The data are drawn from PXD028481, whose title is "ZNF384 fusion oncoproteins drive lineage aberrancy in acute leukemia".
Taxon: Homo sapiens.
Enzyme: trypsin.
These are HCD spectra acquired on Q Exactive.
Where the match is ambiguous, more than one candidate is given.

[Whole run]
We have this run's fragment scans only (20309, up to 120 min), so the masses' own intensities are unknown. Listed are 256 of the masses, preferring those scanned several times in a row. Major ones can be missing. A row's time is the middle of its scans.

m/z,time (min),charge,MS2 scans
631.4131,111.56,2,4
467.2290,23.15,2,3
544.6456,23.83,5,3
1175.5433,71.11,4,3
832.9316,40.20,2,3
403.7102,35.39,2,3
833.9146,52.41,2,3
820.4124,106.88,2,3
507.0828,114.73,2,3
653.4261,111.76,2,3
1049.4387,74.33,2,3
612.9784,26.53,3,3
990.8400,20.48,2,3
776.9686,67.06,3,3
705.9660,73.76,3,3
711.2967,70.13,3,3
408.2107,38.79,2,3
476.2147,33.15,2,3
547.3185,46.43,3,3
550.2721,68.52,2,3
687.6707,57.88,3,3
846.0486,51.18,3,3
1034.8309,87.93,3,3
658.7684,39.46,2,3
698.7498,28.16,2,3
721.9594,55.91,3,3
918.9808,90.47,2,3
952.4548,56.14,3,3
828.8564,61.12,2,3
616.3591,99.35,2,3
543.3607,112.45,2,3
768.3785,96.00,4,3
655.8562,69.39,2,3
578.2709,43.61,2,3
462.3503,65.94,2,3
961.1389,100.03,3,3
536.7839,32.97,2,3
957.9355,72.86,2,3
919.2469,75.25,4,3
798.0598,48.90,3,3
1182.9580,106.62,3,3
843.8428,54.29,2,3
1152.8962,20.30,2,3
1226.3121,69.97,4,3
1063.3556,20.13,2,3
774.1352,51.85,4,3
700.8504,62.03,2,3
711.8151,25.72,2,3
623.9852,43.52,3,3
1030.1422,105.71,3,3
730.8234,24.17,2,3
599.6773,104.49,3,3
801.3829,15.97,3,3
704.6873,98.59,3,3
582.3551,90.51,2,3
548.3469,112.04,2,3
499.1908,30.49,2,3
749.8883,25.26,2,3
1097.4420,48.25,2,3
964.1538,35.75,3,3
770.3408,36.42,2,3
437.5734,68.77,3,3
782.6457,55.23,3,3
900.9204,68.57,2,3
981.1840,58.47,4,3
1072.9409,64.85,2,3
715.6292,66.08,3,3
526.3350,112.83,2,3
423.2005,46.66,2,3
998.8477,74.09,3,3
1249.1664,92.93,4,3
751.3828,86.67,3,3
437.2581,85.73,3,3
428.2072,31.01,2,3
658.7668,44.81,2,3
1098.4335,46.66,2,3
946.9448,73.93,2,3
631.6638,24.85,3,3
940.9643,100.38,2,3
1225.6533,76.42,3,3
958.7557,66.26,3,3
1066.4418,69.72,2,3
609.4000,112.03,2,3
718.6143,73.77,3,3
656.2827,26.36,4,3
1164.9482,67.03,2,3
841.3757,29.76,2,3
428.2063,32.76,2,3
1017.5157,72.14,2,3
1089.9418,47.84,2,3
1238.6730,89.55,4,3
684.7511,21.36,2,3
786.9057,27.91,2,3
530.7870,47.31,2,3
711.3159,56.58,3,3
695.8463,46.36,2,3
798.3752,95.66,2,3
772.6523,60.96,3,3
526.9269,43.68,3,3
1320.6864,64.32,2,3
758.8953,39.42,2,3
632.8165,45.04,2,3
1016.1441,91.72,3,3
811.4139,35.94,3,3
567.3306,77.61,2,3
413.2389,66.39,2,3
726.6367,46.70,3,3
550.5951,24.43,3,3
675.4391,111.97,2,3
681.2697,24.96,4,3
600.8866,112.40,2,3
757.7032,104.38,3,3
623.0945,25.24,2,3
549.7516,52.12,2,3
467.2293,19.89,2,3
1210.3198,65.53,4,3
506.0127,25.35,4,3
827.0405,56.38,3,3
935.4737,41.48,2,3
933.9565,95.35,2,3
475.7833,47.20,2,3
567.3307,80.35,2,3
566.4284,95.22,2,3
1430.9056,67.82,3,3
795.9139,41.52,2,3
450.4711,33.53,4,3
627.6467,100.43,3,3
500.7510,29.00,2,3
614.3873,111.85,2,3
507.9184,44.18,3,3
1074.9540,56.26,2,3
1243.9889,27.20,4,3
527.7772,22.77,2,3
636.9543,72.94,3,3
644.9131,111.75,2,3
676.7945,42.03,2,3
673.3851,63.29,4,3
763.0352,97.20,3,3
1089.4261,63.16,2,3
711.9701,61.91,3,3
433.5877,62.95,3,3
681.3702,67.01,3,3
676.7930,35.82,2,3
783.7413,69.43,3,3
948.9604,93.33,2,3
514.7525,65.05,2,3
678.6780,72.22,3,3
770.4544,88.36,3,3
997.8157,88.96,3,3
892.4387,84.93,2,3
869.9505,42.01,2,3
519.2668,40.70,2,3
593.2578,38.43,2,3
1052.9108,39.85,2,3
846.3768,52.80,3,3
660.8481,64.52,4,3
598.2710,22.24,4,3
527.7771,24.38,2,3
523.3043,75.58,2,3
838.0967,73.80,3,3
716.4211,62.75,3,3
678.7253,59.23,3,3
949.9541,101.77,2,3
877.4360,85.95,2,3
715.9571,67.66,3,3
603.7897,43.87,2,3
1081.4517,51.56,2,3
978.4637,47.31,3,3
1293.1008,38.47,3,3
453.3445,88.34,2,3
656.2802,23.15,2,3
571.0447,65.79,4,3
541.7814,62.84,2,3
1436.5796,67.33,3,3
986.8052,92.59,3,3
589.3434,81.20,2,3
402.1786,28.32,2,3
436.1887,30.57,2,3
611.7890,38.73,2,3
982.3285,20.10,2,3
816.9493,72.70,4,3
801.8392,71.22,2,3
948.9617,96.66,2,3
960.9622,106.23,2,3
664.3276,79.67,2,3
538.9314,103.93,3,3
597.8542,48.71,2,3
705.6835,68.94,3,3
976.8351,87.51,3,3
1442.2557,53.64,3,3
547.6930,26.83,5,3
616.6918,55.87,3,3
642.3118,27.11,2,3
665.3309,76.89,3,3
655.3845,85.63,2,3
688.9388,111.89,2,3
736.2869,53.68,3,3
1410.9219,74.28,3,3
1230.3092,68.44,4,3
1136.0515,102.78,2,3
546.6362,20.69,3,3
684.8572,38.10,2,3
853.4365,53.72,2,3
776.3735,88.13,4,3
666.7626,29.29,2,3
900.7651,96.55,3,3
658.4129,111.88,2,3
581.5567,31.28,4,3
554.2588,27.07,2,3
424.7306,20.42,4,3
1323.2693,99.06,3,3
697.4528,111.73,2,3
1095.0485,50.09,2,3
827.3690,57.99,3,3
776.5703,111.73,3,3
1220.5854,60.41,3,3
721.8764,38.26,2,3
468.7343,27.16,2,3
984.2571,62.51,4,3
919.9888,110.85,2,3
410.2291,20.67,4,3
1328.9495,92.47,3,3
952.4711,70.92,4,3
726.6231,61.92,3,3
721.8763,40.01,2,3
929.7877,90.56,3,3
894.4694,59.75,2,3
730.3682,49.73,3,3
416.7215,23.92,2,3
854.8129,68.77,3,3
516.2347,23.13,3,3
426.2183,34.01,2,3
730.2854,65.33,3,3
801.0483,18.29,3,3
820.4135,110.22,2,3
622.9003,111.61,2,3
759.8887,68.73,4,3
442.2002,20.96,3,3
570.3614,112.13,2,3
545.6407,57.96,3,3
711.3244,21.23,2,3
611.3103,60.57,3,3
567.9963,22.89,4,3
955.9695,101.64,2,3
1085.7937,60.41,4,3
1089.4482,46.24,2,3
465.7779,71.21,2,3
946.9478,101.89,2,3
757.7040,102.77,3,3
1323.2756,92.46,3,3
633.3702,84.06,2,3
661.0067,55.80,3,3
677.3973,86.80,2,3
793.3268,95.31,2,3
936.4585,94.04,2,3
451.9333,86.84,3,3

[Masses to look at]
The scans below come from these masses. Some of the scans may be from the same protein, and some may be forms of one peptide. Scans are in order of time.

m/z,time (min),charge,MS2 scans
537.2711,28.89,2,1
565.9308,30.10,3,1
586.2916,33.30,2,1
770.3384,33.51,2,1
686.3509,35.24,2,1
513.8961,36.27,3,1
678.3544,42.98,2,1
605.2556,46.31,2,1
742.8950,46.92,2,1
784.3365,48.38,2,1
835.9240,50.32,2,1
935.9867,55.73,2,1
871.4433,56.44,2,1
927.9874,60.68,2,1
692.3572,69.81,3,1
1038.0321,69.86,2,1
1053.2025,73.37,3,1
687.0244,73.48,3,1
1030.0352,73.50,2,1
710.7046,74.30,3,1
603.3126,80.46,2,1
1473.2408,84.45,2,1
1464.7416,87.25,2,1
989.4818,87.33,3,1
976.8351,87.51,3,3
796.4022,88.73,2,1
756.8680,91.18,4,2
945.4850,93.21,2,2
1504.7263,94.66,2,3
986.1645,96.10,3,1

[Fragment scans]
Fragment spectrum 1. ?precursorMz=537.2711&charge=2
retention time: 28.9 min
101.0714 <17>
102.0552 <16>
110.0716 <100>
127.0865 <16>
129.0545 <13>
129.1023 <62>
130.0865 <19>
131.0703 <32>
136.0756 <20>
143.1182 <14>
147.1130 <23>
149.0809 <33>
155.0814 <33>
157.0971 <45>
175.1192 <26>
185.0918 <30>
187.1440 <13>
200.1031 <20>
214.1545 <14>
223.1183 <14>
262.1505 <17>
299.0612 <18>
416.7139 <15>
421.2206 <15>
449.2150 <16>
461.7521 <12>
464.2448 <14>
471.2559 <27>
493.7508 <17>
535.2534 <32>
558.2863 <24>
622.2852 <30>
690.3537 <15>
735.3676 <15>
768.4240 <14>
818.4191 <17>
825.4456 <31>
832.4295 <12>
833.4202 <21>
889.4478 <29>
What each peak is:
129.1023,y1-H2O
130.0865,y1-NH3
147.1130,y1
157.0971,a2
185.0918,b2
416.7139,y8++
461.7521,y10-CH4SO++
471.2559,y5-CH4SO
493.7508,y10++
535.2534,y5
558.2863,y6-CH4SO
622.2852,y6
735.3676,y7
768.4240,y8-CH4SO
825.4456,y9-CH4SO
832.4295,y8
889.4478,y9
Call: SPGPLSPSGM[Oxidation]K
How sure: strong

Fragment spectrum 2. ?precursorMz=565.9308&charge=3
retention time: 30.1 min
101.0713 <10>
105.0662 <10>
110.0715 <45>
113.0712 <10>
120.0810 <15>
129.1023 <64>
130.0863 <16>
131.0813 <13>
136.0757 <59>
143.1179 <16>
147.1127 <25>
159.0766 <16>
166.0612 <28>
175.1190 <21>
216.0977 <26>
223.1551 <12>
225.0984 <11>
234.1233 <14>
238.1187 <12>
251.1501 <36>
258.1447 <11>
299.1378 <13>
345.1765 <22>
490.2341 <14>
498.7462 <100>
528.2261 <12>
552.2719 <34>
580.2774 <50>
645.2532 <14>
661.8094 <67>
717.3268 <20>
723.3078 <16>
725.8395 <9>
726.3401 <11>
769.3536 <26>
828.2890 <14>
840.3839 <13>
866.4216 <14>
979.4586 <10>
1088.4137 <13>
What each peak is:
101.0713,imm. Q
131.0813,a2
136.0757,imm. Y
159.0766,b2
175.1190,y1
216.0977,int SQ
490.2341,y9-NH3++
498.7462,y9++
580.2774,y10++
661.8094,y11++
717.3268,y12-NH3++
725.8395,y12++
726.3401,y12++ iso1
769.3536,y13++
979.4586,y9-NH3
Call: GTSQYYPSYSGSSRR
How sure: strong

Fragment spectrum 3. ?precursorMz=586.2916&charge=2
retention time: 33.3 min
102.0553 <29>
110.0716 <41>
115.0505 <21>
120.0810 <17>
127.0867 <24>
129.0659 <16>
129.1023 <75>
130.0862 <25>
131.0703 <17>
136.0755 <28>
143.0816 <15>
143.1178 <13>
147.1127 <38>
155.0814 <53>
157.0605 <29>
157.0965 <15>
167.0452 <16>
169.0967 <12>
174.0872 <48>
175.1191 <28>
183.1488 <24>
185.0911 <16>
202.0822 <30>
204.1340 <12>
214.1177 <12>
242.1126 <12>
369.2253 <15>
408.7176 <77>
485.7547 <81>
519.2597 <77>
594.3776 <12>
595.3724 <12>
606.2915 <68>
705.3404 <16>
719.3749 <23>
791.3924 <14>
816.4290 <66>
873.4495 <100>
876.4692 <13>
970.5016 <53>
What each peak is:
127.0867,int PG-CO
129.1023,y1-H2O
130.0862,y1-NH3
147.1127,y1
155.0814,int PG
157.0965,int SP-CO
174.0872,a2
185.0911,int SP
202.0822,b2
242.1126,int SPG
408.7176,y8++
485.7547,y10++
519.2597,y5
606.2915,y6
719.3749,y7
816.4290,y8
873.4495,y9
970.5016,y10
Call: NSPGPLSPSGMK
How sure: very strong

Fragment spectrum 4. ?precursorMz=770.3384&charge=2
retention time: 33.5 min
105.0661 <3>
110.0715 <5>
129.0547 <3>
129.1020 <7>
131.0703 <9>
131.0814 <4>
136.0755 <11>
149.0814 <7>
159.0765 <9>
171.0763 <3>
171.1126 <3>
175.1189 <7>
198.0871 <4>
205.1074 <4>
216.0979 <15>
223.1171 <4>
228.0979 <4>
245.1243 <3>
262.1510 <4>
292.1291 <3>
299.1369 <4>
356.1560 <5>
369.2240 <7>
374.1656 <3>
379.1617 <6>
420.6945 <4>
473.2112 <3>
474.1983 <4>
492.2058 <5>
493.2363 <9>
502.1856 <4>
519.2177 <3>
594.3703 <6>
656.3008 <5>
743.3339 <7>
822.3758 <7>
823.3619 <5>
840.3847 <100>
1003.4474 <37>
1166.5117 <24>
Against scan 2, the neutral mass is about 156.11 Da lighter. The peaks in common include that scan's b2 and y1. Moved by the same mass, divided by the ion's charge: that scan's y9++ to 420.6945 (y8++ here).
What each peak is:
131.0814,a2
136.0755,imm. Y
159.0765,b2
175.1189,y1
198.0871,int SQ-H2O
216.0979,int SQ
228.0979,b3-H2O
245.1243,y2-NH3
262.1510,y2
292.1291,int QY
356.1560,b4-H2O
374.1656,b4
379.1617,int SQY
420.6945,y8++
492.2058,int PSYSG
493.2363,y5
519.2177,b5-H2O
656.3008,y6
743.3339,y7
822.3758,y8-H2O
823.3619,y8-NH3
840.3847,y8
1003.4474,y9
1166.5117,y10
Call: GTSQYYPSYSGSSR
How sure: very strong

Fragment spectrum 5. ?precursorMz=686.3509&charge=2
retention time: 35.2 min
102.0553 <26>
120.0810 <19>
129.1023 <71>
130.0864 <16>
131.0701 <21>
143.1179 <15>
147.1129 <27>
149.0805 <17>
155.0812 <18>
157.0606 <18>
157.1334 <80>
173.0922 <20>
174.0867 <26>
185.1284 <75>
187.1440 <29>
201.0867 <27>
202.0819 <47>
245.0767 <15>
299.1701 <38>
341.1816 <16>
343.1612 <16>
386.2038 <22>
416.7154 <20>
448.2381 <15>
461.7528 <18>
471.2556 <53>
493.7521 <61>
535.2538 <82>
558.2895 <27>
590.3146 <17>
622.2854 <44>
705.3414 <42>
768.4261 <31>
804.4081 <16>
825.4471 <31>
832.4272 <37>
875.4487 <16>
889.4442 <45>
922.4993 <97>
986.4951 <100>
Against scan 1, this peptide measures about 298.16 Da heavier. Recurring here: that scan's y1, y5, y6, y8, y8++, y9 and y10++.
What each peak is:
129.1023,y1-H2O
130.0864,y1-NH3
147.1129,y1
155.0812,int PG
157.1334,a2
174.0867,int NS-CO
185.1284,b2
202.0819,int NS
299.1701,b3
386.2038,b4
416.7154,y8++
461.7528,y10-CH4SO++
471.2556,y5-CH4SO
493.7521,y10++
535.2538,y5
558.2895,y6-CH4SO
622.2854,y6
768.4261,y8-CH4SO
825.4471,y9-CH4SO
832.4272,y8
889.4442,y9
922.4993,y10-CH4SO
986.4951,y10
Call: ALNSPGPLSPSGM[Oxidation]K
How sure: strong

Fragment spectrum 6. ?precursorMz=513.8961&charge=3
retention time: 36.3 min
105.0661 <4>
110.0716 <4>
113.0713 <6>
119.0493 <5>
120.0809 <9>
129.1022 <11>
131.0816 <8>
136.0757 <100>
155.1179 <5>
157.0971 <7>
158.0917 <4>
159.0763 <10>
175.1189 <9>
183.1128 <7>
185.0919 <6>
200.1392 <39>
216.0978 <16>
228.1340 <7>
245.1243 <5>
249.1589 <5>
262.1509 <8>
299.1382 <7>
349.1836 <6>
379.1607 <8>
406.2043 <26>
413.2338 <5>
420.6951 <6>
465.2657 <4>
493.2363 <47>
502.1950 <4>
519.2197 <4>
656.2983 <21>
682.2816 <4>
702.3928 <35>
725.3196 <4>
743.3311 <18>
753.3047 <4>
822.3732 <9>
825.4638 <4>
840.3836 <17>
The same neutral mass as scan 4, in a different charge state, but 3 min later. Recurring here: scan 4's b2, y1, y2, y5, y6, y7, y8 and y8++.
What each peak is:
131.0816,a2
136.0757,imm. Y
157.0971,int PS-CO
158.0917,y1-NH3
159.0763,b2
175.1189,y1
185.0919,int PS
216.0978,int SQ
245.1243,y2-NH3
262.1509,y2
349.1836,y3
379.1607,int SQY
406.2043,y4
420.6951,y8++
493.2363,y5
519.2197,b5-H2O
656.2983,y6
682.2816,b6-H2O
725.3196,y7-H2O
743.3311,y7
822.3732,y8-H2O
840.3836,y8
Call: GTSQYYPSYSGSSR
How sure: very strong

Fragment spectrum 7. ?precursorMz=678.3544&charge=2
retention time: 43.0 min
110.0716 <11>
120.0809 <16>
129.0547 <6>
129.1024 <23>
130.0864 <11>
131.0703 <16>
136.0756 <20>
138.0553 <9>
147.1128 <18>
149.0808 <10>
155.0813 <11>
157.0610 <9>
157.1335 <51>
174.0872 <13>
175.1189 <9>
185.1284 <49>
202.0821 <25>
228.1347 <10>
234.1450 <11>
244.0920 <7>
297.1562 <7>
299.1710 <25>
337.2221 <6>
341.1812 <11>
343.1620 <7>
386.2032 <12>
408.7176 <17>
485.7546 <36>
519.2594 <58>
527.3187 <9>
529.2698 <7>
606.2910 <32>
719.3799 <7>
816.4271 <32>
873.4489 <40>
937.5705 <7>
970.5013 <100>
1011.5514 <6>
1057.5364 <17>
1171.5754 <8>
Against scan 5, this peptide measures about 15.99 Da lighter. Shared peaks include that scan's b2, b3, b4 and y1. Shifted by that mass, divided by the ion's charge: that scan's y5 to 519.2594, y6 to 606.2910, y8 to 816.4271, y8++ to 408.7176, y9 to 873.4489.
What each peak is:
129.1024,y1-H2O
130.0864,y1-NH3
147.1128,y1
155.0813,int PG
157.1335,a2
174.0872,int NS-CO
185.1284,b2
202.0821,int NS
228.1347,int LN
299.1710,b3
386.2032,b4
408.7176,y8++
485.7546,y10++
519.2594,y5
529.2698,y11++
606.2910,y6
719.3799,y7
816.4271,y8
873.4489,y9
970.5013,y10
1057.5364,y11
1171.5754,y12
Call: ALNSPGPLSPSGMK
How sure: very strong

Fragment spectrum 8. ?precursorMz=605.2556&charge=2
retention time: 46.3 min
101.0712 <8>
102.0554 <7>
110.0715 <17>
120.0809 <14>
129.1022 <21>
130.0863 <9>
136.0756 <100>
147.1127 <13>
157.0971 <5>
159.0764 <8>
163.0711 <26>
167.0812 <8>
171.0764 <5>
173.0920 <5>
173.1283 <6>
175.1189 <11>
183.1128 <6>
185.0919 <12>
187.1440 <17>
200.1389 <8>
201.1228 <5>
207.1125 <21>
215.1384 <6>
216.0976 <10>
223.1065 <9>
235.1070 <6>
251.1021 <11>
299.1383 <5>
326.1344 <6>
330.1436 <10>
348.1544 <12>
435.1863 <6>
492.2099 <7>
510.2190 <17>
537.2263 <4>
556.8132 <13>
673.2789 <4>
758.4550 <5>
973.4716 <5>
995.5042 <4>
Against scan 4, the neutral mass is about 330.17 Da lighter. Recurring here: that scan's b2. Shifted by that mass: scan 4's y5 to 163.0711 (y2 here), y6 to 326.1344 (y3 here), y8 to 510.2190 (y5 here), y9 to 673.2789 (y6 here).
What each peak is:
101.0712,imm. Q
136.0756,imm. Y
159.0764,b2
163.0711,y2
326.1344,y3
330.1436,int YPS-H2O
348.1544,int YPS
435.1863,int PSYS
492.2099,y5-H2O
510.2190,y5
537.2263,b5
673.2789,y6
Call: GTSQYYPSYSG
How sure: very strong

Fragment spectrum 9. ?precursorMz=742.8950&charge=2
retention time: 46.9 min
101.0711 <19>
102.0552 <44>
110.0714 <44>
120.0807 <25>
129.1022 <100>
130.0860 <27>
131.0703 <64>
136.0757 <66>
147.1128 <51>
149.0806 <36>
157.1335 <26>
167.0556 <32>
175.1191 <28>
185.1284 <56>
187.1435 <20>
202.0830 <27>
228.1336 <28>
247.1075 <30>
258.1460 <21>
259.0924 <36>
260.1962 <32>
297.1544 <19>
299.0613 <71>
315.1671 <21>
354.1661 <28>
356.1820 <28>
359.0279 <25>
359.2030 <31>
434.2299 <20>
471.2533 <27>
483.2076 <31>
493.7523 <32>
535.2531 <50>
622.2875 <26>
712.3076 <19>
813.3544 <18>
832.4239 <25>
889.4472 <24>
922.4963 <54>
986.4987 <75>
Against scan 5, this peptide measures about 113.09 Da heavier. Shared peaks include scan 5's y1, y5, y6, y8, y9, y10 and y10++.
What each peak is:
129.1022,y1-H2O
130.0860,y1-NH3
147.1128,y1
157.1335,a2
185.1284,b2
297.1544,int LNS-H2O
315.1671,int LNS
471.2533,y5-CH4SO
493.7523,y10++
535.2531,y5
622.2875,y6
832.4239,y8
889.4472,y9
922.4963,y10-CH4SO
986.4987,y10
Call: LALNSPGPLSPSGM[Oxidation]K
How sure: strong

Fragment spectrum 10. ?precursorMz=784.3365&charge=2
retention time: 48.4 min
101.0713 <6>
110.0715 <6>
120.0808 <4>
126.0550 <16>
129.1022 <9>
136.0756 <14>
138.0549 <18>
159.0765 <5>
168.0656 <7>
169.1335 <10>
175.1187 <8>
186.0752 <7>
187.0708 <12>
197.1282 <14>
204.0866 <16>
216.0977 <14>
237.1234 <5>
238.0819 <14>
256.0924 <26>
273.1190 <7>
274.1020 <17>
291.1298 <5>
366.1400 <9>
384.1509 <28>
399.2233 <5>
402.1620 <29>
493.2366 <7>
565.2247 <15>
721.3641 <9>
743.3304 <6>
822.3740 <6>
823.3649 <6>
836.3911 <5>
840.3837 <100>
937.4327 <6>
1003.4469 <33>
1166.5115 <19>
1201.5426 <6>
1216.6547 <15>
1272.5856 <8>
Against scan 6, the neutral mass is about 27.99 Da heavier. Shared peaks include scan 6's y1, y5, y7 and y8. Shifted by that mass: that scan's b2 to 187.0708.
What each peak is:
101.0713,imm. Q
136.0756,imm. Y
159.0765,a2
175.1187,y1
187.0708,b2
216.0977,int SQ
256.0924,b3-H2O
274.1020,b3
384.1509,b4-H2O
402.1620,b4
493.2366,y5
565.2247,b5
743.3304,y7
822.3740,y8-H2O
823.3649,y8-NH3
840.3837,y8
1003.4469,y9
1166.5115,y10
Call: [Formyl]-GTSQYYPSYSGSSR
How sure: strong

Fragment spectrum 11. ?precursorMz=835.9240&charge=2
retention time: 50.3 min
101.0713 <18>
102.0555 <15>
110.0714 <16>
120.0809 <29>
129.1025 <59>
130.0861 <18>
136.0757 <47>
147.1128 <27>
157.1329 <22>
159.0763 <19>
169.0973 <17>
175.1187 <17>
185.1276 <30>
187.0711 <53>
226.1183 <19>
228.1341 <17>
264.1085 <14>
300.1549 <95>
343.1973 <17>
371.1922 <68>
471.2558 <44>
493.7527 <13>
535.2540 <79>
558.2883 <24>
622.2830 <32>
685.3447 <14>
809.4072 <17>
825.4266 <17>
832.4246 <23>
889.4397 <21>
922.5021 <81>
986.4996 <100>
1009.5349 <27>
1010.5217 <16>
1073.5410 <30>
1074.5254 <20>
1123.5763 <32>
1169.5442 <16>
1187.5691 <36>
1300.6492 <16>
Relative to scan 9, the neutral mass is about 186.06 Da heavier. Shared peaks include scan 9's y1, y5, y6, y8, y9, y10 and y10++. Shifted by that mass: that scan's b2 to 371.1922 (b4 here).
What each peak is:
102.0555,imm. E
129.1025,y1-H2O
130.0861,y1-NH3
147.1128,y1
157.1329,int LA-CO
159.0763,a2
185.1276,int LA
187.0711,b2
228.1341,int LN
300.1549,b3
343.1973,a4
371.1922,b4
471.2558,y5-CH4SO
493.7527,y10++
535.2540,y5
558.2883,y6-CH4SO
622.2830,y6
685.3447,b7
832.4246,y8
889.4397,y9
922.5021,y10-CH4SO
986.4996,y10
1009.5349,y11-CH4SO
1073.5410,y11
1123.5763,y12-CH4SO
1169.5442,y12-H2O
1187.5691,y12
1300.6492,y13
Call: GELALNSPGPLSPSGM[Oxidation]K
How sure: strong

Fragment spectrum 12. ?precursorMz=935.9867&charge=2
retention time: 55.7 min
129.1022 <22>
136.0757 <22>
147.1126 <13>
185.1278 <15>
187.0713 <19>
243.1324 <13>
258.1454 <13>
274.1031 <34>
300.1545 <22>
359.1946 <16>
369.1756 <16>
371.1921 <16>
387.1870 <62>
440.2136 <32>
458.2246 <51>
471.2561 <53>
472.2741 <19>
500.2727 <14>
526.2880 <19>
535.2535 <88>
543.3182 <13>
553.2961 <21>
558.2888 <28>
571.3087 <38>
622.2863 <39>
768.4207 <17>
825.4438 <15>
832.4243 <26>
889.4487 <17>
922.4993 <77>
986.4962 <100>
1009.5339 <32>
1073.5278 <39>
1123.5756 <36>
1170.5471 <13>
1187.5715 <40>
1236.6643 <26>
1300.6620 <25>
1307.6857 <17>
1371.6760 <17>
Compared with scan 11, this peptide measures about 200.13 Da heavier. The peaks in common include scan 11's y5, y6, y8, y9, y10, y11, y12 and y13. Shifted by that mass: that scan's b2 to 387.1870 (b4 here), b3 to 500.2727 (b5 here), b4 to 571.3087 (b6 here).
What each peak is:
129.1022,y1-H2O
147.1126,y1
185.1278,int LA
187.0713,int GE
243.1324,int EL
258.1454,b3
274.1031,int SGE
300.1545,int GEL
359.1946,a4
369.1756,b4-H2O
371.1921,int GELA
387.1870,b4
471.2561,y5-CH4SO
472.2741,a5
500.2727,b5
535.2535,y5
553.2961,b6-H2O
558.2888,y6-CH4SO
571.3087,b6
622.2863,y6
768.4207,y8-CH4SO
825.4438,y9-CH4SO
832.4243,y8
889.4487,y9
922.4993,y10-CH4SO
986.4962,y10
1009.5339,y11-CH4SO
1073.5278,y11
1123.5756,y12-CH4SO
1170.5471,y12-NH3
1187.5715,y12
1236.6643,y13-CH4SO
1300.6620,y13
Call: LSGELALNSPGPLSPSGM[Oxidation]K
How sure: strong

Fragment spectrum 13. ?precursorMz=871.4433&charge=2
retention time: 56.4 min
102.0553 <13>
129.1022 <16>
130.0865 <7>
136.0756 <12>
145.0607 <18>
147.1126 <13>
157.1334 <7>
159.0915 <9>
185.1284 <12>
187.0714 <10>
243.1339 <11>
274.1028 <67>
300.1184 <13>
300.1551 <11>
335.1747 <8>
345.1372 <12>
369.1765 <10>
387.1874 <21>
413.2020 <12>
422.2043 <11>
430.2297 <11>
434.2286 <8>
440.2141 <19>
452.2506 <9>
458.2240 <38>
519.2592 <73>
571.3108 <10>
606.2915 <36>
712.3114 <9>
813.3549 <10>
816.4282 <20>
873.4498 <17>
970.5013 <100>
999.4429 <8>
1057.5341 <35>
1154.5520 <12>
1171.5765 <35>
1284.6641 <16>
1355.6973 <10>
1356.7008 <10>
Relative to scan 7, the neutral mass is about 386.18 Da heavier. The peaks in common include scan 7's y1, y5, y6, y8, y9, y10, y11 and y12. Moved by the same mass: scan 7's b2 to 571.3108 (b6 here).
What each peak is:
102.0553,imm. E
129.1022,y1-H2O
130.0865,y1-NH3
145.0607,b2
147.1126,y1
157.1334,int LA-CO
185.1284,int LA
187.0714,int GE
243.1339,int EL
274.1028,b3
300.1551,int GEL
335.1747,y3
369.1765,b4-H2O
387.1874,b4
422.2043,y4
430.2297,a5
440.2141,b5-H2O
452.2506,int PGPLS
458.2240,b5
519.2592,y5
571.3108,b6
606.2915,y6
816.4282,y8
873.4498,y9
970.5013,y10
1057.5341,y11
1154.5520,y12-NH3
1171.5765,y12
1284.6641,y13
1355.6973,y14
1356.7008,y14 iso1
Call: SGELALNSPGPLSPSGMK
How sure: very strong

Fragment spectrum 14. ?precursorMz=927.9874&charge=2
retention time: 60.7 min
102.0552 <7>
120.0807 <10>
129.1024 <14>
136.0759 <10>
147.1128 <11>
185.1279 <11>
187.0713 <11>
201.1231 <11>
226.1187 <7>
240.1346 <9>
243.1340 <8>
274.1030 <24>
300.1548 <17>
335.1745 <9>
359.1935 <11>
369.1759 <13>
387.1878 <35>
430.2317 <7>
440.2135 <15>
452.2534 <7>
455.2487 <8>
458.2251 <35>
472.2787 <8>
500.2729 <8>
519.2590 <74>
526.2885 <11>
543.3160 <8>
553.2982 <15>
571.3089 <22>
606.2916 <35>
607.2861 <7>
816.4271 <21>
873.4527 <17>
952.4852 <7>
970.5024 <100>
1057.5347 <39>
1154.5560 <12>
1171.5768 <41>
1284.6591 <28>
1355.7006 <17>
Relative to scan 12, the neutral mass is about 16.00 Da lighter. The peaks in common include that scan's b4, b5, b6 and y1. Moved by the same mass: scan 12's y5 to 519.2590, y6 to 606.2916, y8 to 816.4271, y9 to 873.4527, y10 to 970.5024.
What each peak is:
102.0552,imm. E
129.1024,y1-H2O
147.1128,y1
185.1279,int LA
187.0713,int GE
201.1231,b2
240.1346,b3-H2O
243.1340,int EL
274.1030,int SGE
300.1548,int GEL
335.1745,y3
359.1935,a4
369.1759,b4-H2O
387.1878,b4
452.2534,int PGPLS
472.2787,a5
500.2729,b5
519.2590,y5
543.3160,a6
553.2982,b6-H2O
571.3089,b6
606.2916,y6
816.4271,y8
873.4527,y9
952.4852,y10-H2O
970.5024,y10
1057.5347,y11
1154.5560,y12-NH3
1171.5768,y12
1284.6591,y13
1355.7006,y14
Call: LSGELALNSPGPLSPSGMK
How sure: very strong

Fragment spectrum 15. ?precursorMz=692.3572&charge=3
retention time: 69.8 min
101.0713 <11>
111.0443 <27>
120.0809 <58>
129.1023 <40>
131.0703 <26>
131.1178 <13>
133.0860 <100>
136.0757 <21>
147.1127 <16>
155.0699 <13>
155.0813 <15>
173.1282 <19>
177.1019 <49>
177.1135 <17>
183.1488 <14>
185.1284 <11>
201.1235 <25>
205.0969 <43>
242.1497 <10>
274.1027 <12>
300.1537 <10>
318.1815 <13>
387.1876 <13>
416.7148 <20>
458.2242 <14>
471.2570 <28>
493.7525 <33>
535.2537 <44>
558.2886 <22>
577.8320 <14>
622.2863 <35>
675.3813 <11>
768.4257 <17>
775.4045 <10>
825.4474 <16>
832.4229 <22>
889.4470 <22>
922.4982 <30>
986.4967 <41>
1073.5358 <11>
Relative to scan 12, this peptide measures about 204.09 Da heavier. The peaks in common include that scan's y1, y5, y6, y8, y9, y10 and y11. Shifted by that mass: that scan's b6 to 775.4045 (b8 here).
What each peak is:
120.0809,imm. F
129.1023,y1-H2O
147.1127,y1
155.0813,int PG
173.1282,int LS-CO
177.1019,a2
185.1284,int LA
201.1235,int LS
205.0969,b2
274.1027,int SGE
300.1537,int GEL
318.1815,b3
387.1876,int LSGE
416.7148,y8++
471.2570,y5-CH4SO
493.7525,y10++
535.2537,y5
558.2886,y6-CH4SO
622.2863,y6
768.4257,y8-CH4SO
775.4045,b8
825.4474,y9-CH4SO
832.4229,y8
889.4470,y9
922.4982,y10-CH4SO
986.4967,y10
1073.5358,y11
Call: GFLSGELALNSPGPLSPSGM[Oxidation]K
How sure: strong

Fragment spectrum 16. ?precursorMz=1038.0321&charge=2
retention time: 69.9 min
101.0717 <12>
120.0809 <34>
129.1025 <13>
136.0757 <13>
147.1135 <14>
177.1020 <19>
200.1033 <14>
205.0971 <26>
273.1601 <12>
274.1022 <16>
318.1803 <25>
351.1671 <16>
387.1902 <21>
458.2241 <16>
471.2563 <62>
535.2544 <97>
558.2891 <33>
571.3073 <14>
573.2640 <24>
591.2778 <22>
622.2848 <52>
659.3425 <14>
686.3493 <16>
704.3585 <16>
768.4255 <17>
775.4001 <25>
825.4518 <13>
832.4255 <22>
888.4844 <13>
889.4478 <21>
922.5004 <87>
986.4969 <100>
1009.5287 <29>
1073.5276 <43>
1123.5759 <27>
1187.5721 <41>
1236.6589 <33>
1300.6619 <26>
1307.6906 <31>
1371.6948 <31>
The same neutral mass as scan 15, at another charge and at about the same time. Shared peaks include scan 15's b8, y1, y5, y6, y8, y9, y10 and y11.
What each peak is:
120.0809,imm. F
129.1025,y1-H2O
147.1135,y1
177.1020,a2
205.0971,b2
274.1022,int SGE
318.1803,b3
351.1671,y3
387.1902,int LSGE
471.2563,y5-CH4SO
535.2544,y5
558.2891,y6-CH4SO
573.2640,b6-H2O
591.2778,b6
622.2848,y6
686.3493,y14++
704.3585,b7
768.4255,y8-CH4SO
775.4001,b8
825.4518,y9-CH4SO
832.4255,y8
888.4844,b9
889.4478,y9
922.5004,y10-CH4SO
986.4969,y10
1009.5287,y20++
1073.5276,y11
1123.5759,y12-CH4SO
1187.5721,y12
1236.6589,y13-CH4SO
1300.6619,y13
1307.6906,y14-CH4SO
1371.6948,y14
Call: GFLSGELALNSPGPLSPSGM[Oxidation]K
How sure: very strong

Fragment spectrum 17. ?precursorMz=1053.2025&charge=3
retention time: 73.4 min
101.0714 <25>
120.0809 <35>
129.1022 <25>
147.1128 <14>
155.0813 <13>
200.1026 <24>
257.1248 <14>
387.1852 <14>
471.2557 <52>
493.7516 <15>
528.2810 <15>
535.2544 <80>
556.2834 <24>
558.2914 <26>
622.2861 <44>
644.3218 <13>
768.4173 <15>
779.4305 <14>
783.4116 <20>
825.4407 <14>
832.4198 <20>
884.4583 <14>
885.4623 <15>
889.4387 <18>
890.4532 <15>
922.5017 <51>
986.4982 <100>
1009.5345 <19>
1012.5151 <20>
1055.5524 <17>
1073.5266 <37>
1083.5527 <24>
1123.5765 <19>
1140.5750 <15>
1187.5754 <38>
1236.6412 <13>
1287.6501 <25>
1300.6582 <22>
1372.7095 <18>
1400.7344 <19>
Compared with scan 15, this peptide measures about 1082.54 Da heavier. The peaks in common include scan 15's y1, y5, y6, y8, y9, y10, y10++ and y11. Shifted by that mass: that scan's b2 to 1287.6501 (b14 here), b3 to 1400.7344 (b15 here).
What each peak is:
101.0714,imm. Q
120.0809,imm. F
129.1022,y1-H2O
147.1128,y1
155.0813,int PG
200.1026,int QA
257.1248,int QAG
387.1852,int LSGE
471.2557,y5-CH4SO
493.7516,y10++
535.2544,y5
556.2834,b6
558.2914,y6-CH4SO
622.2861,y6
644.3218,b14++
783.4116,b9
825.4407,y9-CH4SO
832.4198,y8
884.4583,b10
885.4623,b10 iso1
889.4387,y9
922.5017,y10-CH4SO
986.4982,y10
1009.5345,y11-CH4SO
1012.5151,b11
1055.5524,a12
1073.5266,y11
1083.5527,b12
1123.5765,y12-CH4SO
1140.5750,b13
1187.5754,y12
1287.6501,b14
1300.6582,y13
1400.7344,b15
Call: GRDAGVGGLTQAGFLSGELALNSPGPLSPSGM[Oxidation]K
How sure: strong

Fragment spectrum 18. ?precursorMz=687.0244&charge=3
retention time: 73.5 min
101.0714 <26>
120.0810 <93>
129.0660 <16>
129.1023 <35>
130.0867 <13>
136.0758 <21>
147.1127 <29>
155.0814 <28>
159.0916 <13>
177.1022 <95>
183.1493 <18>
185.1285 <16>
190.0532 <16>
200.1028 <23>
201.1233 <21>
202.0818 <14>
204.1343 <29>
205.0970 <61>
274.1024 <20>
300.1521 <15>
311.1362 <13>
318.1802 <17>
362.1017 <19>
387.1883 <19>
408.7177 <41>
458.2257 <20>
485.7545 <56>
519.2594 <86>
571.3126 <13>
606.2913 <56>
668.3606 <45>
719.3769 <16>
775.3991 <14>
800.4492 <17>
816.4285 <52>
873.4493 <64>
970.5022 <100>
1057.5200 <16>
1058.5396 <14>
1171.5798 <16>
Relative to scan 16, this peptide measures about 16.00 Da lighter. Shared peaks include scan 16's b2, b3, b8 and y1. Moved by the same mass: that scan's y5 to 519.2594, y6 to 606.2913, y8 to 816.4285, y9 to 873.4493, y10 to 970.5022.
What each peak is:
120.0810,imm. F
129.1023,y1-H2O
130.0867,y1-NH3
147.1127,y1
155.0814,int PG
177.1022,a2
185.1285,int LA
201.1233,int LS
202.0818,int NS
205.0970,b2
274.1024,int SGE
318.1802,b3
387.1883,int LSGE
408.7177,y8++
485.7545,y10++
519.2594,y5
606.2913,y6
719.3769,y7
775.3991,b8
816.4285,y8
873.4493,y9
970.5022,y10
1171.5798,y12
Call: GFLSGELALNSPGPLSPSGMK
How sure: very strong

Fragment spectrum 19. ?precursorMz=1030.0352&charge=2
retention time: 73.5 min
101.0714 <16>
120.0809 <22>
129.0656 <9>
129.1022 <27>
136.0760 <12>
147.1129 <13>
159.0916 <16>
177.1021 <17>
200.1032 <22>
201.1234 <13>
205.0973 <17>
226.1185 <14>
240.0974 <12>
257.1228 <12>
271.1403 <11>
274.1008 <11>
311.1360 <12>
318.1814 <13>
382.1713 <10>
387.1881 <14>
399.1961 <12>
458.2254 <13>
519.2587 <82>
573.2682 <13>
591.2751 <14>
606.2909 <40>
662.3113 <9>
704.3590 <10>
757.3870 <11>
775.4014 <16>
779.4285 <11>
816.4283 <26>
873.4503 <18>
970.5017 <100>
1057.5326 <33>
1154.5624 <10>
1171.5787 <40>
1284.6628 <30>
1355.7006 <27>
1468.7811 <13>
The same neutral mass as scan 18, at another charge and at about the same time. Recurring here: scan 18's b8, y1, y5, y6, y8, y9, y10 and y12.
What each peak is:
120.0809,imm. F
129.1022,y1-H2O
147.1129,y1
177.1021,a2
201.1234,int LS
205.0973,b2
274.1008,int SGE
318.1814,b3
387.1881,int LSGE
519.2587,y5
573.2682,b6-H2O
591.2751,b6
606.2909,y6
704.3590,b7
757.3870,b8-H2O
775.4014,b8
816.4283,y8
873.4503,y9
970.5017,y10
1057.5326,y11
1171.5787,y12
1284.6628,y13
1355.7006,y14
1468.7811,y15
Call: GFLSGELALNSPGPLSPSGMK
How sure: very strong

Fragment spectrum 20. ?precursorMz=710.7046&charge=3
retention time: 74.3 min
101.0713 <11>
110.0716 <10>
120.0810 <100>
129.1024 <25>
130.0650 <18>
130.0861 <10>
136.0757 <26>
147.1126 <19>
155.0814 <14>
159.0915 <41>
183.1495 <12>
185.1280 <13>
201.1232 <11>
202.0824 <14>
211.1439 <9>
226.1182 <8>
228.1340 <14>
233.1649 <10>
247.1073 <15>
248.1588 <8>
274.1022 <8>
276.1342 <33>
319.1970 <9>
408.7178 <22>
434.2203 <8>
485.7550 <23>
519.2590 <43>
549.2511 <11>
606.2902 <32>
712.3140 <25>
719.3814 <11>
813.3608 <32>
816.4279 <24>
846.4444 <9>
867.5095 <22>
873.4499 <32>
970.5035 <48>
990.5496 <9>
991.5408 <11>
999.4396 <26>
Relative to scan 19, the neutral mass is about 71.04 Da heavier. The peaks in common include that scan's y1, y5, y6, y8, y9 and y10. Moved by the same mass: scan 19's b2 to 276.1342 (b3 here).
What each peak is:
101.0713,a2
120.0810,imm. F
129.1024,y1-H2O
130.0861,y1-NH3
147.1126,y1
155.0814,int PG
183.1495,int PL-CO
185.1280,int LA
201.1232,int LS
202.0824,int NS
211.1439,int PL
228.1340,int LN
274.1022,int SGE
276.1342,b3
408.7178,y8++
485.7550,y10++
519.2590,y5
606.2902,y6
719.3814,y7
816.4279,y8
873.4499,y9
970.5035,y10
Call: AGFLSGELALNSPGPLSPSGMK
How sure: strong

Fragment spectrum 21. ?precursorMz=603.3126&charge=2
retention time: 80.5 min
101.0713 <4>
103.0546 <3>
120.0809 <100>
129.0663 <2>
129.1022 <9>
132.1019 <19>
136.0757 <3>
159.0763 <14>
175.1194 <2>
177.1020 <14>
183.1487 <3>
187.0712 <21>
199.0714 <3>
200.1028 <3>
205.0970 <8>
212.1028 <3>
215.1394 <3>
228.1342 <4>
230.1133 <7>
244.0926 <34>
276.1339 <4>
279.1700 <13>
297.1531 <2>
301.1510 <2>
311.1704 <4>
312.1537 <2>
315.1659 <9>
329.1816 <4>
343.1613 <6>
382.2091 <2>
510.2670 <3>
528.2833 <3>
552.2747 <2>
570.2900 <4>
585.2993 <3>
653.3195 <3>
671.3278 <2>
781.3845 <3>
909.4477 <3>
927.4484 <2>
What each peak is:
101.0713,imm. Q
120.0809,imm. F
129.0663,int AG
132.1019,y1
159.0763,a2
177.1020,int GF-CO
187.0712,b2
200.1028,int QA
205.0970,int GF
212.1028,int TQ-H2O
215.1394,int LT
228.1342,int AGV
230.1133,int TQ
244.0926,b3
276.1339,int AGF
279.1700,y2
301.1510,int TQA
315.1659,a4
329.1816,int GGLT
343.1613,b4
552.2747,b7-H2O
570.2900,b7
653.3195,b8-H2O
781.3845,b9-H2O
909.4477,b11-H2O
927.4484,b11
Call: DAGVGGLTQAGFL
How sure: very strong

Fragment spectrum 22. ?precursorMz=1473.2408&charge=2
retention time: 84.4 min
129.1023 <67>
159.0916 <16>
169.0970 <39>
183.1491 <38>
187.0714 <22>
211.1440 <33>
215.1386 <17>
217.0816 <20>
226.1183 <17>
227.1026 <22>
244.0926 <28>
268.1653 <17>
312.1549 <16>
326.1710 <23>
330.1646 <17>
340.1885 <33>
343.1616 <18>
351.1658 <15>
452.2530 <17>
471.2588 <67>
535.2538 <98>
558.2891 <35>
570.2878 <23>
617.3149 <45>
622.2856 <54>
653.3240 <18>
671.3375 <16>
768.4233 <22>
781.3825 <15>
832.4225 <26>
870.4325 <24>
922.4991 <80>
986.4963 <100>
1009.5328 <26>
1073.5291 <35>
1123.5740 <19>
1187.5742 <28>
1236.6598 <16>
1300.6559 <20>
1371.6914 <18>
What each peak is:
129.1023,y1-H2O
183.1491,int PL-CO
187.0714,b2
211.1440,int PL
215.1386,int LT
244.0926,b3
268.1653,int GPL
343.1616,b4
351.1658,y3
452.2530,int PGPLS
471.2588,y5-CH4SO
535.2538,y5
558.2891,y6-CH4SO
570.2878,b7
622.2856,y6
653.3240,b8-H2O
671.3375,b8
768.4233,y8-CH4SO
781.3825,b9-H2O
832.4225,y8
870.4325,b10
922.4991,y10-CH4SO
986.4963,y10
1009.5328,y11-CH4SO
1073.5291,y11
1123.5740,y12-CH4SO
1187.5742,y12
1236.6598,y13-CH4SO
1300.6559,y13
1371.6914,y14
Call: DAGVGGLTQAGFLSGELALNSPGPLSPSGM[Oxidation]K at M+1
How sure: very strong

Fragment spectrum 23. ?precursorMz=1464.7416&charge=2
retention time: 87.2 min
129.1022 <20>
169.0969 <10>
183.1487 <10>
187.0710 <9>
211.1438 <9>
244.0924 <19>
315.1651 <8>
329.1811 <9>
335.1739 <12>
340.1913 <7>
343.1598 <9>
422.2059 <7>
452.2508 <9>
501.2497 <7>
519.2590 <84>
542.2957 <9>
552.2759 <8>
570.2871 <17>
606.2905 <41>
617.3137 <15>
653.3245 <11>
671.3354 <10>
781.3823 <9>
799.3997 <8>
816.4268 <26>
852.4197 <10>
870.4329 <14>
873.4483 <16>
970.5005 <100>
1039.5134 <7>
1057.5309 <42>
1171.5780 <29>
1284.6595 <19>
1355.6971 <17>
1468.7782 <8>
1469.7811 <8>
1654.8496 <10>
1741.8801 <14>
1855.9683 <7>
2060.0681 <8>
Relative to scan 20, the neutral mass is about 798.38 Da heavier. The peaks in common include that scan's y5, y6, y8, y9 and y10.
What each peak is:
129.1022,y1-H2O
183.1487,int PL-CO
187.0710,b2
211.1438,int PL
244.0924,b3
315.1651,a4
329.1811,int GGLT
335.1739,y3
343.1598,b4
422.2059,y4
452.2508,int PGPLS
501.2497,y5-H2O
519.2590,y5
542.2957,a7
552.2759,b7-H2O
570.2871,b7
606.2905,y6
653.3245,b8-H2O
671.3354,b8
781.3823,b9-H2O
799.3997,b9
816.4268,y8
852.4197,b10-H2O
870.4329,b10
873.4483,y9
970.5005,y10
1039.5134,y11-H2O
1057.5309,y11
1171.5780,y12
1284.6595,y13
1355.6971,y14
1468.7782,y15
1469.7811,y15 iso1
1654.8496,y17
1741.8801,y18
Call: DAGVGGLTQAGFLSGELALNSPGPLSPSGMK
How sure: very strong

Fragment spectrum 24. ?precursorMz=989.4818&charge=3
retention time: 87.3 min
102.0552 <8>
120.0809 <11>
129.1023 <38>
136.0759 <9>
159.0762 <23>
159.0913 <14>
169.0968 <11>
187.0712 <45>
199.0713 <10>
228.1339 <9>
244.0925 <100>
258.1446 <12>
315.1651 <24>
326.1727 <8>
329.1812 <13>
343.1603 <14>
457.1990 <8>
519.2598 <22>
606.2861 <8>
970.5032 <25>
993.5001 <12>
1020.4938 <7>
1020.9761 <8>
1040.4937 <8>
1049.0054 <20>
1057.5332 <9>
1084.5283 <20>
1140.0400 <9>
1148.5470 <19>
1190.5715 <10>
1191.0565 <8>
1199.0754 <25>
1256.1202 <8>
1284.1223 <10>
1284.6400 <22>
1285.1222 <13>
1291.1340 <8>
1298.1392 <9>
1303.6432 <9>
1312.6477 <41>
Relative to scan 23, this peptide measures about 37.95 Da heavier. Shared peaks include scan 23's b2, b3, b4, y5, y6, y10 and y11.
What each peak is:
120.0809,imm. F
129.1023,y1-H2O
159.0762,a2
187.0712,b2
228.1339,int LN
244.0925,b3
258.1446,int LSG
315.1651,a4
329.1812,int GGLT
343.1603,b4
457.1990,b6
519.2598,y5
606.2861,y6
970.5032,y10
1020.4938,y20++
1040.4937,y11-NH3
1049.0054,y21++
1057.5332,y11
1084.5283,y22++
1140.0400,y23-NH3++
1148.5470,y23++
1190.5715,y24-NH3++
1199.0754,y24++
1284.1223,y26++
1303.6432,y27-H2O++
1312.6477,y27++
Call: DAGVGGLTQAGFLSGELALNSPGPLSPSGMK and a calcium ion in place of two protons (+37.947 Da), position not fixed by the fragments
How sure: strong

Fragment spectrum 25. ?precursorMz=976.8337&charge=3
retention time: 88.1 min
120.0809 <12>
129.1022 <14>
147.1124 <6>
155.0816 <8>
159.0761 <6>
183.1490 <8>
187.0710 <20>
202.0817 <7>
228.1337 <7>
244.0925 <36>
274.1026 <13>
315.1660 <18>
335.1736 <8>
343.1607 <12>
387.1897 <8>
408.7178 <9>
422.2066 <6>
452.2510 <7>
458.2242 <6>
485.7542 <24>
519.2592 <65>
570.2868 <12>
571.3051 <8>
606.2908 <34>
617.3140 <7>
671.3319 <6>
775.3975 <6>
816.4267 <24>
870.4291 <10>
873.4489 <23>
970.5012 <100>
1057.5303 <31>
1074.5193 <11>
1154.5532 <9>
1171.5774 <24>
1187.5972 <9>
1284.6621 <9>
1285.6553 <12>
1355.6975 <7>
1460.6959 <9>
The same neutral mass as scan 23, at another charge. Recurring here: scan 23's y6, y8, y9, y10, y11, y12, y13 and y14.
What each peak is:
120.0809,imm. F
129.1022,y1-H2O
147.1124,y1
155.0816,int PG
159.0761,a2
187.0710,b2
202.0817,int NS
228.1337,int LN
244.0925,b3
274.1026,int SGE
315.1660,a4
335.1736,y3
343.1607,b4
387.1897,int LSGE
408.7178,y8++
422.2066,y4
452.2510,int PGPLS
485.7542,y10++
519.2592,y5
570.2868,b7
606.2908,y6
671.3319,b8
816.4267,y8
870.4291,b10
873.4489,y9
970.5012,y10
1057.5303,y11
1074.5193,b12
1154.5532,y12-NH3
1171.5774,y12
1187.5972,b13
1284.6621,y13
1285.6553,y13 iso1
1355.6975,y14
1460.6959,b16
Call: DAGVGGLTQAGFLSGELALNSPGPLSPSGMK
How sure: very strong

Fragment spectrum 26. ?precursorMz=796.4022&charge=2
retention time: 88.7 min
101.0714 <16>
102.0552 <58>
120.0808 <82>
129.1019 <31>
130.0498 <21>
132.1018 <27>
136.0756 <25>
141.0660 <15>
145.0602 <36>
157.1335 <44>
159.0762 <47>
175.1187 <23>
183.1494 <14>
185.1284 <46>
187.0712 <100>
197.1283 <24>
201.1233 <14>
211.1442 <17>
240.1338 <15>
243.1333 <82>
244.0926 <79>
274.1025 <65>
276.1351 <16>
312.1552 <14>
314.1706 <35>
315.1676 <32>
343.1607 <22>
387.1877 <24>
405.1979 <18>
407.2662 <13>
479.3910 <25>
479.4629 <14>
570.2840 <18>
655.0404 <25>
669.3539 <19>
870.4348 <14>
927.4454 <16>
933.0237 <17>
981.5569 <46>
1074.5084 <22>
Relative to scan 21, this peptide measures about 386.18 Da heavier. Recurring here: scan 21's b2, b3, b4, b7, b11 and y1.
What each peak is:
101.0714,imm. Q
102.0552,imm. E
120.0808,imm. F
132.1018,y1
145.0602,int SG
159.0762,a2
187.0712,b2
201.1233,int LS
243.1333,y2-H2O
244.0926,b3
274.1025,int SGE
276.1351,int AGF
315.1676,a4
343.1607,b4
387.1877,y4-H2O
405.1979,y4
570.2840,b7
870.4348,b10
927.4454,b11
Call: DAGVGGLTQAGFLSGEL
How sure: very strong

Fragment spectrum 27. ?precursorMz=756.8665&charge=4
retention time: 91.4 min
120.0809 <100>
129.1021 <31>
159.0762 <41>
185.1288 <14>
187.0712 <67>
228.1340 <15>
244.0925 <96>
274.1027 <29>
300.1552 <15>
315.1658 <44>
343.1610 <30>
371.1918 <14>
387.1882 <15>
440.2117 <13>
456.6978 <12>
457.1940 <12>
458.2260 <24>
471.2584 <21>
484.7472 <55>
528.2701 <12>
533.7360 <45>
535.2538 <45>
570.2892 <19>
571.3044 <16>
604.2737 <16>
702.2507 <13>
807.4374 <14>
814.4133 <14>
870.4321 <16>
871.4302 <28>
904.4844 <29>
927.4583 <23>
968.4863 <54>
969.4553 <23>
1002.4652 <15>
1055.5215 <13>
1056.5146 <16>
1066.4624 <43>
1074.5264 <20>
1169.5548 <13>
Against scan 25, this peptide measures about 95.96 Da heavier. The peaks in common include that scan's b2, b3, b4, b7, b10 and b12. Moved by the same mass, divided by the ion's charge: that scan's y6 to 702.2507, y8++ to 456.6978, y10 to 1066.4624, y10++ to 533.7360.
What each peak is:
120.0809,imm. F
129.1021,y1-H2O
159.0762,a2
185.1288,int LA
187.0712,b2
228.1340,int LN
244.0925,b3
274.1027,int SGE
300.1552,int GEL
315.1658,a4
343.1610,b4
371.1918,int GELA
387.1882,int LSGE
456.6978,y8++
471.2584,y5-CH4SO
484.7472,y10-H3PO4++
533.7360,y10++
535.2538,y5
570.2892,b7
604.2737,y6-H3PO4
702.2507,y6
814.4133,y8-H3PO4
870.4321,b10
871.4302,y9-H3PO4
927.4583,b11
968.4863,y10-H3PO4
1002.4652,y10-CH4SO
1055.5215,y11-H3PO4
1056.5146,b12-H2O
1066.4624,y10
1074.5264,b12
1169.5548,y12-H3PO4
Call: DAGVGGLTQAGFLSGELALNSPGPLS[Phospho]PSGM[Oxidation]K
How sure: strong

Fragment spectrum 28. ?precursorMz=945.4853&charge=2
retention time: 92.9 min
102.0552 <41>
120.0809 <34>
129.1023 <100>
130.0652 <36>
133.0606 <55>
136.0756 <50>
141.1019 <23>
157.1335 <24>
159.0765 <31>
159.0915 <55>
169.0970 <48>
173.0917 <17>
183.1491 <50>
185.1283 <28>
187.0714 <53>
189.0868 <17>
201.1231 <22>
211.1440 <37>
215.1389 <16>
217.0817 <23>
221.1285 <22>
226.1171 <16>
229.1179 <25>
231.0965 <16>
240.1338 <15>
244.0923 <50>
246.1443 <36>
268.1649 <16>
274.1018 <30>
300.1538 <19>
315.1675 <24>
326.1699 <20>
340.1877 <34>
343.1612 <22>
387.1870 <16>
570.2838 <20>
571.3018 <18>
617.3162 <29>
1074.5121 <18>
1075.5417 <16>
Relative to scan 26, this peptide measures about 298.17 Da heavier. Shared peaks include scan 26's b2, b3, b4 and b7.
What each peak is:
102.0552,imm. E
120.0809,imm. F
133.0606,y1
159.0765,a2
187.0714,b2
229.1179,y2-NH3
244.0923,b3
246.1443,y2
274.1018,int SGE
300.1538,y3-NH3
315.1675,a4
343.1612,b4
387.1870,int LSGE
570.2838,b7
1074.5121,b12
Call: DAGVGGLTQAGFLSGELALN
How sure: strong

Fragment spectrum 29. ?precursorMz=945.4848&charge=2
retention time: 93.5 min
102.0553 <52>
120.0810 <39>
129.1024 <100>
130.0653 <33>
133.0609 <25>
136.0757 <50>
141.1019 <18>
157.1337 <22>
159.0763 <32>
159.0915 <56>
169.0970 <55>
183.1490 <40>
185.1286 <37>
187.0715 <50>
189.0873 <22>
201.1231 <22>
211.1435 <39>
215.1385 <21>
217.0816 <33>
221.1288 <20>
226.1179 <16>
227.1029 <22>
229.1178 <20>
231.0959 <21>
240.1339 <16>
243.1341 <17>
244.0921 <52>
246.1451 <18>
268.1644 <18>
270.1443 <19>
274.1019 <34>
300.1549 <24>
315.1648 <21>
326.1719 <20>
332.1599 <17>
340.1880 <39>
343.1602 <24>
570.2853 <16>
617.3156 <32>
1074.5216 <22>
The same precursor as scan 28. The peaks in common include scan 28's b2, b3, b4, b7, b12, y1 and y2.
What each peak is:
102.0553,imm. E
120.0810,imm. F
133.0609,y1
159.0763,a2
187.0715,b2
229.1178,y2-NH3
244.0921,b3
246.1451,y2
274.1019,int SGE
300.1549,y3-NH3
315.1648,a4
343.1602,b4
570.2853,b7
1074.5216,b12
Call: DAGVGGLTQAGFLSGELALN
How sure: strong

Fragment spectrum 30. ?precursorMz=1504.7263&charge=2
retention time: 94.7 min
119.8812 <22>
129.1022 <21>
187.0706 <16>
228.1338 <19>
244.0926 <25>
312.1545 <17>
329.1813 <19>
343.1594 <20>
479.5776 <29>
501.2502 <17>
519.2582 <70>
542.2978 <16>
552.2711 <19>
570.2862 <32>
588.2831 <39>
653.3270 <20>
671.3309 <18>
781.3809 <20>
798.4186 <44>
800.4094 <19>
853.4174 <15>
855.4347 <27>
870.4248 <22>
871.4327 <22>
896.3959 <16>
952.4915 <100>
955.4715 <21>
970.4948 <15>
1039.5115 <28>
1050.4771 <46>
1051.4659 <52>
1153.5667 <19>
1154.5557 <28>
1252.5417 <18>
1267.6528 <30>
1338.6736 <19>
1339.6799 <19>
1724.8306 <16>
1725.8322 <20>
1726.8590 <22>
Against scan 27, this peptide measures about 16.00 Da lighter. The peaks in common include scan 27's b2, b3, b4, b7 and b10. Moved by the same mass: scan 27's y5 to 519.2582, y10 to 1050.4771.
What each peak is:
129.1022,y1-H2O
187.0706,b2
228.1338,int LN
244.0926,b3
329.1813,int GGLT
343.1594,b4
501.2502,y5-H2O
519.2582,y5
552.2711,b7-H2O
570.2862,b7
588.2831,y6-H3PO4
653.3270,b8-H2O
671.3309,b8
781.3809,b9-H2O
798.4186,y8-H3PO4
853.4174,b10-NH3
855.4347,y9-H3PO4
870.4248,b10
871.4327,b10 iso1
896.3959,y8
952.4915,y10-H3PO4
1039.5115,y11-H3PO4
1050.4771,y10
1153.5667,y12-H3PO4
Call: DAGVGGLTQAGFLSGELALNSPGPLS[Phospho]PSGMK
How sure: strong

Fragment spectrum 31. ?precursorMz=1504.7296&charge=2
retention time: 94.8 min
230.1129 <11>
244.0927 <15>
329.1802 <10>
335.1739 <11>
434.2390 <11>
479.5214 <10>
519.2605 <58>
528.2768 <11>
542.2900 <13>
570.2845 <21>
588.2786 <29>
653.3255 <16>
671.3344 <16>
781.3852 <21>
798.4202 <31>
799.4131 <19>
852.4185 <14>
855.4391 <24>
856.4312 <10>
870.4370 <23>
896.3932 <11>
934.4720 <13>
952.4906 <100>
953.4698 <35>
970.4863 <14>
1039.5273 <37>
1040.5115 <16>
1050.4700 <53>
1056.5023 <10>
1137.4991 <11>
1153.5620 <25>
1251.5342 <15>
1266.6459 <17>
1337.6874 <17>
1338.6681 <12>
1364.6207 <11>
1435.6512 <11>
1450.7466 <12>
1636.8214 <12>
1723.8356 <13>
Same precursor as scan 30 and at about the same time. Recurring here: that scan's b3, b7, b8, b10, y5, y8 and y10.
What each peak is:
230.1129,int TQ
244.0927,b3
329.1802,int GGLT
335.1739,y3
519.2605,y5
542.2900,a7
570.2845,b7
588.2786,y6-H3PO4
653.3255,b8-H2O
671.3344,b8
781.3852,b9-H2O
798.4202,y8-H3PO4
852.4185,b10-H2O
855.4391,y9-H3PO4
870.4370,b10
896.3932,y8
952.4906,y10-H3PO4
1039.5273,y11-H3PO4
1050.4700,y10
1056.5023,b12-H2O
1137.4991,y11
1153.5620,y12-H3PO4
1251.5342,y12
1266.6459,y13-H3PO4
1337.6874,y14-H3PO4
1364.6207,y13
1435.6512,y14
1450.7466,y15-H3PO4
1636.8214,y17-H3PO4
1723.8356,y18-H3PO4
Call: DAGVGGLTQAGFLSGELALNSPGPLS[Phospho]PSGMK
How sure: very strong

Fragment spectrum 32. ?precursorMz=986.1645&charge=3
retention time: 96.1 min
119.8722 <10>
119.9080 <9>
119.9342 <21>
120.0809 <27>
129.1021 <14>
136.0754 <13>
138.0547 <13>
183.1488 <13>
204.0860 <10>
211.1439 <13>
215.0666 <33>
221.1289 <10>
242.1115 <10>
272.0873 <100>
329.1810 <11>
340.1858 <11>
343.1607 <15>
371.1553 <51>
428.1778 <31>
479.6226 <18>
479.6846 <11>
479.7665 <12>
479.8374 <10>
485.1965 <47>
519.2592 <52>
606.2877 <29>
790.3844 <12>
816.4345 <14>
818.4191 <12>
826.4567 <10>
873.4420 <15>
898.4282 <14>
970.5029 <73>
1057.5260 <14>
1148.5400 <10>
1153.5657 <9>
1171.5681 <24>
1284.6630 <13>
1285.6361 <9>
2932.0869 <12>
What each peak is:
120.0809,imm. F
129.1021,y1-H2O
183.1488,int PL-CO
211.1439,int PL
215.0666,b2
242.1115,int SPG
272.0873,b3
329.1810,int GGLT
343.1607,a4
371.1553,b4
428.1778,b5
485.1965,b6
519.2592,y5
606.2877,y6
816.4345,y8
873.4420,y9
898.4282,b10
970.5029,y10
1057.5260,y11
1153.5657,y12-H2O
1171.5681,y12
1284.6630,y13
Call: [Formyl]-DAGVGGLTQAGFLSGELALNSPGPLSPSGMK
How sure: weak

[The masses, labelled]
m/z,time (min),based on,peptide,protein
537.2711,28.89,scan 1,SPGPLSPSGM[Oxidation]K,TCF3
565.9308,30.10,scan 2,GTSQYYPSYSGSSRR,TCF3
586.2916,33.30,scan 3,NSPGPLSPSGMK,TCF3
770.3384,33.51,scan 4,GTSQYYPSYSGSSR,TCF3
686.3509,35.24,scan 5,ALNSPGPLSPSGM[Oxidation]K,TCF3
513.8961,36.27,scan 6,GTSQYYPSYSGSSR,TCF3
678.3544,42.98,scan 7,ALNSPGPLSPSGMK,TCF3
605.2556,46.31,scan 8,GTSQYYPSYSG,TCF3
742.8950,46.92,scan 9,LALNSPGPLSPSGM[Oxidation]K,TCF3
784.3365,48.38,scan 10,[Formyl]-GTSQYYPSYSGSSR,TCF3
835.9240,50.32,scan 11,GELALNSPGPLSPSGM[Oxidation]K,TCF3
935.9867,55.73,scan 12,LSGELALNSPGPLSPSGM[Oxidation]K,TCF3
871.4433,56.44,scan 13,SGELALNSPGPLSPSGMK,TCF3
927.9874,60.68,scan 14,LSGELALNSPGPLSPSGMK,TCF3
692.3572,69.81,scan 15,GFLSGELALNSPGPLSPSGM[Oxidation]K,TCF3
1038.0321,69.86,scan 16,GFLSGELALNSPGPLSPSGM[Oxidation]K,TCF3
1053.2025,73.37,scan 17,GRDAGVGGLTQAGFLSGELALNSPGPLSPSGM[Oxidation]K,TCF3
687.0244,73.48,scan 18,GFLSGELALNSPGPLSPSGMK,TCF3
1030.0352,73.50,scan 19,GFLSGELALNSPGPLSPSGMK,TCF3
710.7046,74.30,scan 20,AGFLSGELALNSPGPLSPSGMK,TCF3
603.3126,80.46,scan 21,DAGVGGLTQAGFL,TCF3
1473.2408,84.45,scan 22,DAGVGGLTQAGFLSGELALNSPGPLSPSGM[Oxidation]K at M+1,TCF3
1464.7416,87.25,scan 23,DAGVGGLTQAGFLSGELALNSPGPLSPSGMK,TCF3
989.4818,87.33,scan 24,DAGVGGLTQAGFLSGELALNSPGPLSPSGMK with a calcium ion in place of two protons (+37.947 Da) (unlocalised),TCF3
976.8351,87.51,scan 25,DAGVGGLTQAGFLSGELALNSPGPLSPSGMK,TCF3
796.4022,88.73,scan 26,DAGVGGLTQAGFLSGEL,TCF3
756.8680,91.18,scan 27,DAGVGGLTQAGFLSGELALNSPGPLS[Phospho]PSGM[Oxidation]K,TCF3
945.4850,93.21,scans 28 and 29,DAGVGGLTQAGFLSGELALN,TCF3
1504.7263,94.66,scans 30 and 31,DAGVGGLTQAGFLSGELALNSPGPLS[Phospho]PSGMK,TCF3
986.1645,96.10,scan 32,[Formyl]-DAGVGGLTQAGFLSGELALNSPGPLSPSGMK (only a guess),"TCF3, if the peptide is right"

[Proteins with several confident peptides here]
- Scans 1, 2, 3, 4, 5, 6, 7, 8, 9, 10, 11, 12, 13, 14, 15, 16, 17, 18, 19, 20, 21, 22, 23, 24, 25, 26, 27, 28, 29, 30 and 31: 17 peptides of Transcription factor E2-alpha (TCF3, P15923). These scans cover residues 112-159 of its 654 residues. Scan 32 may belong here too.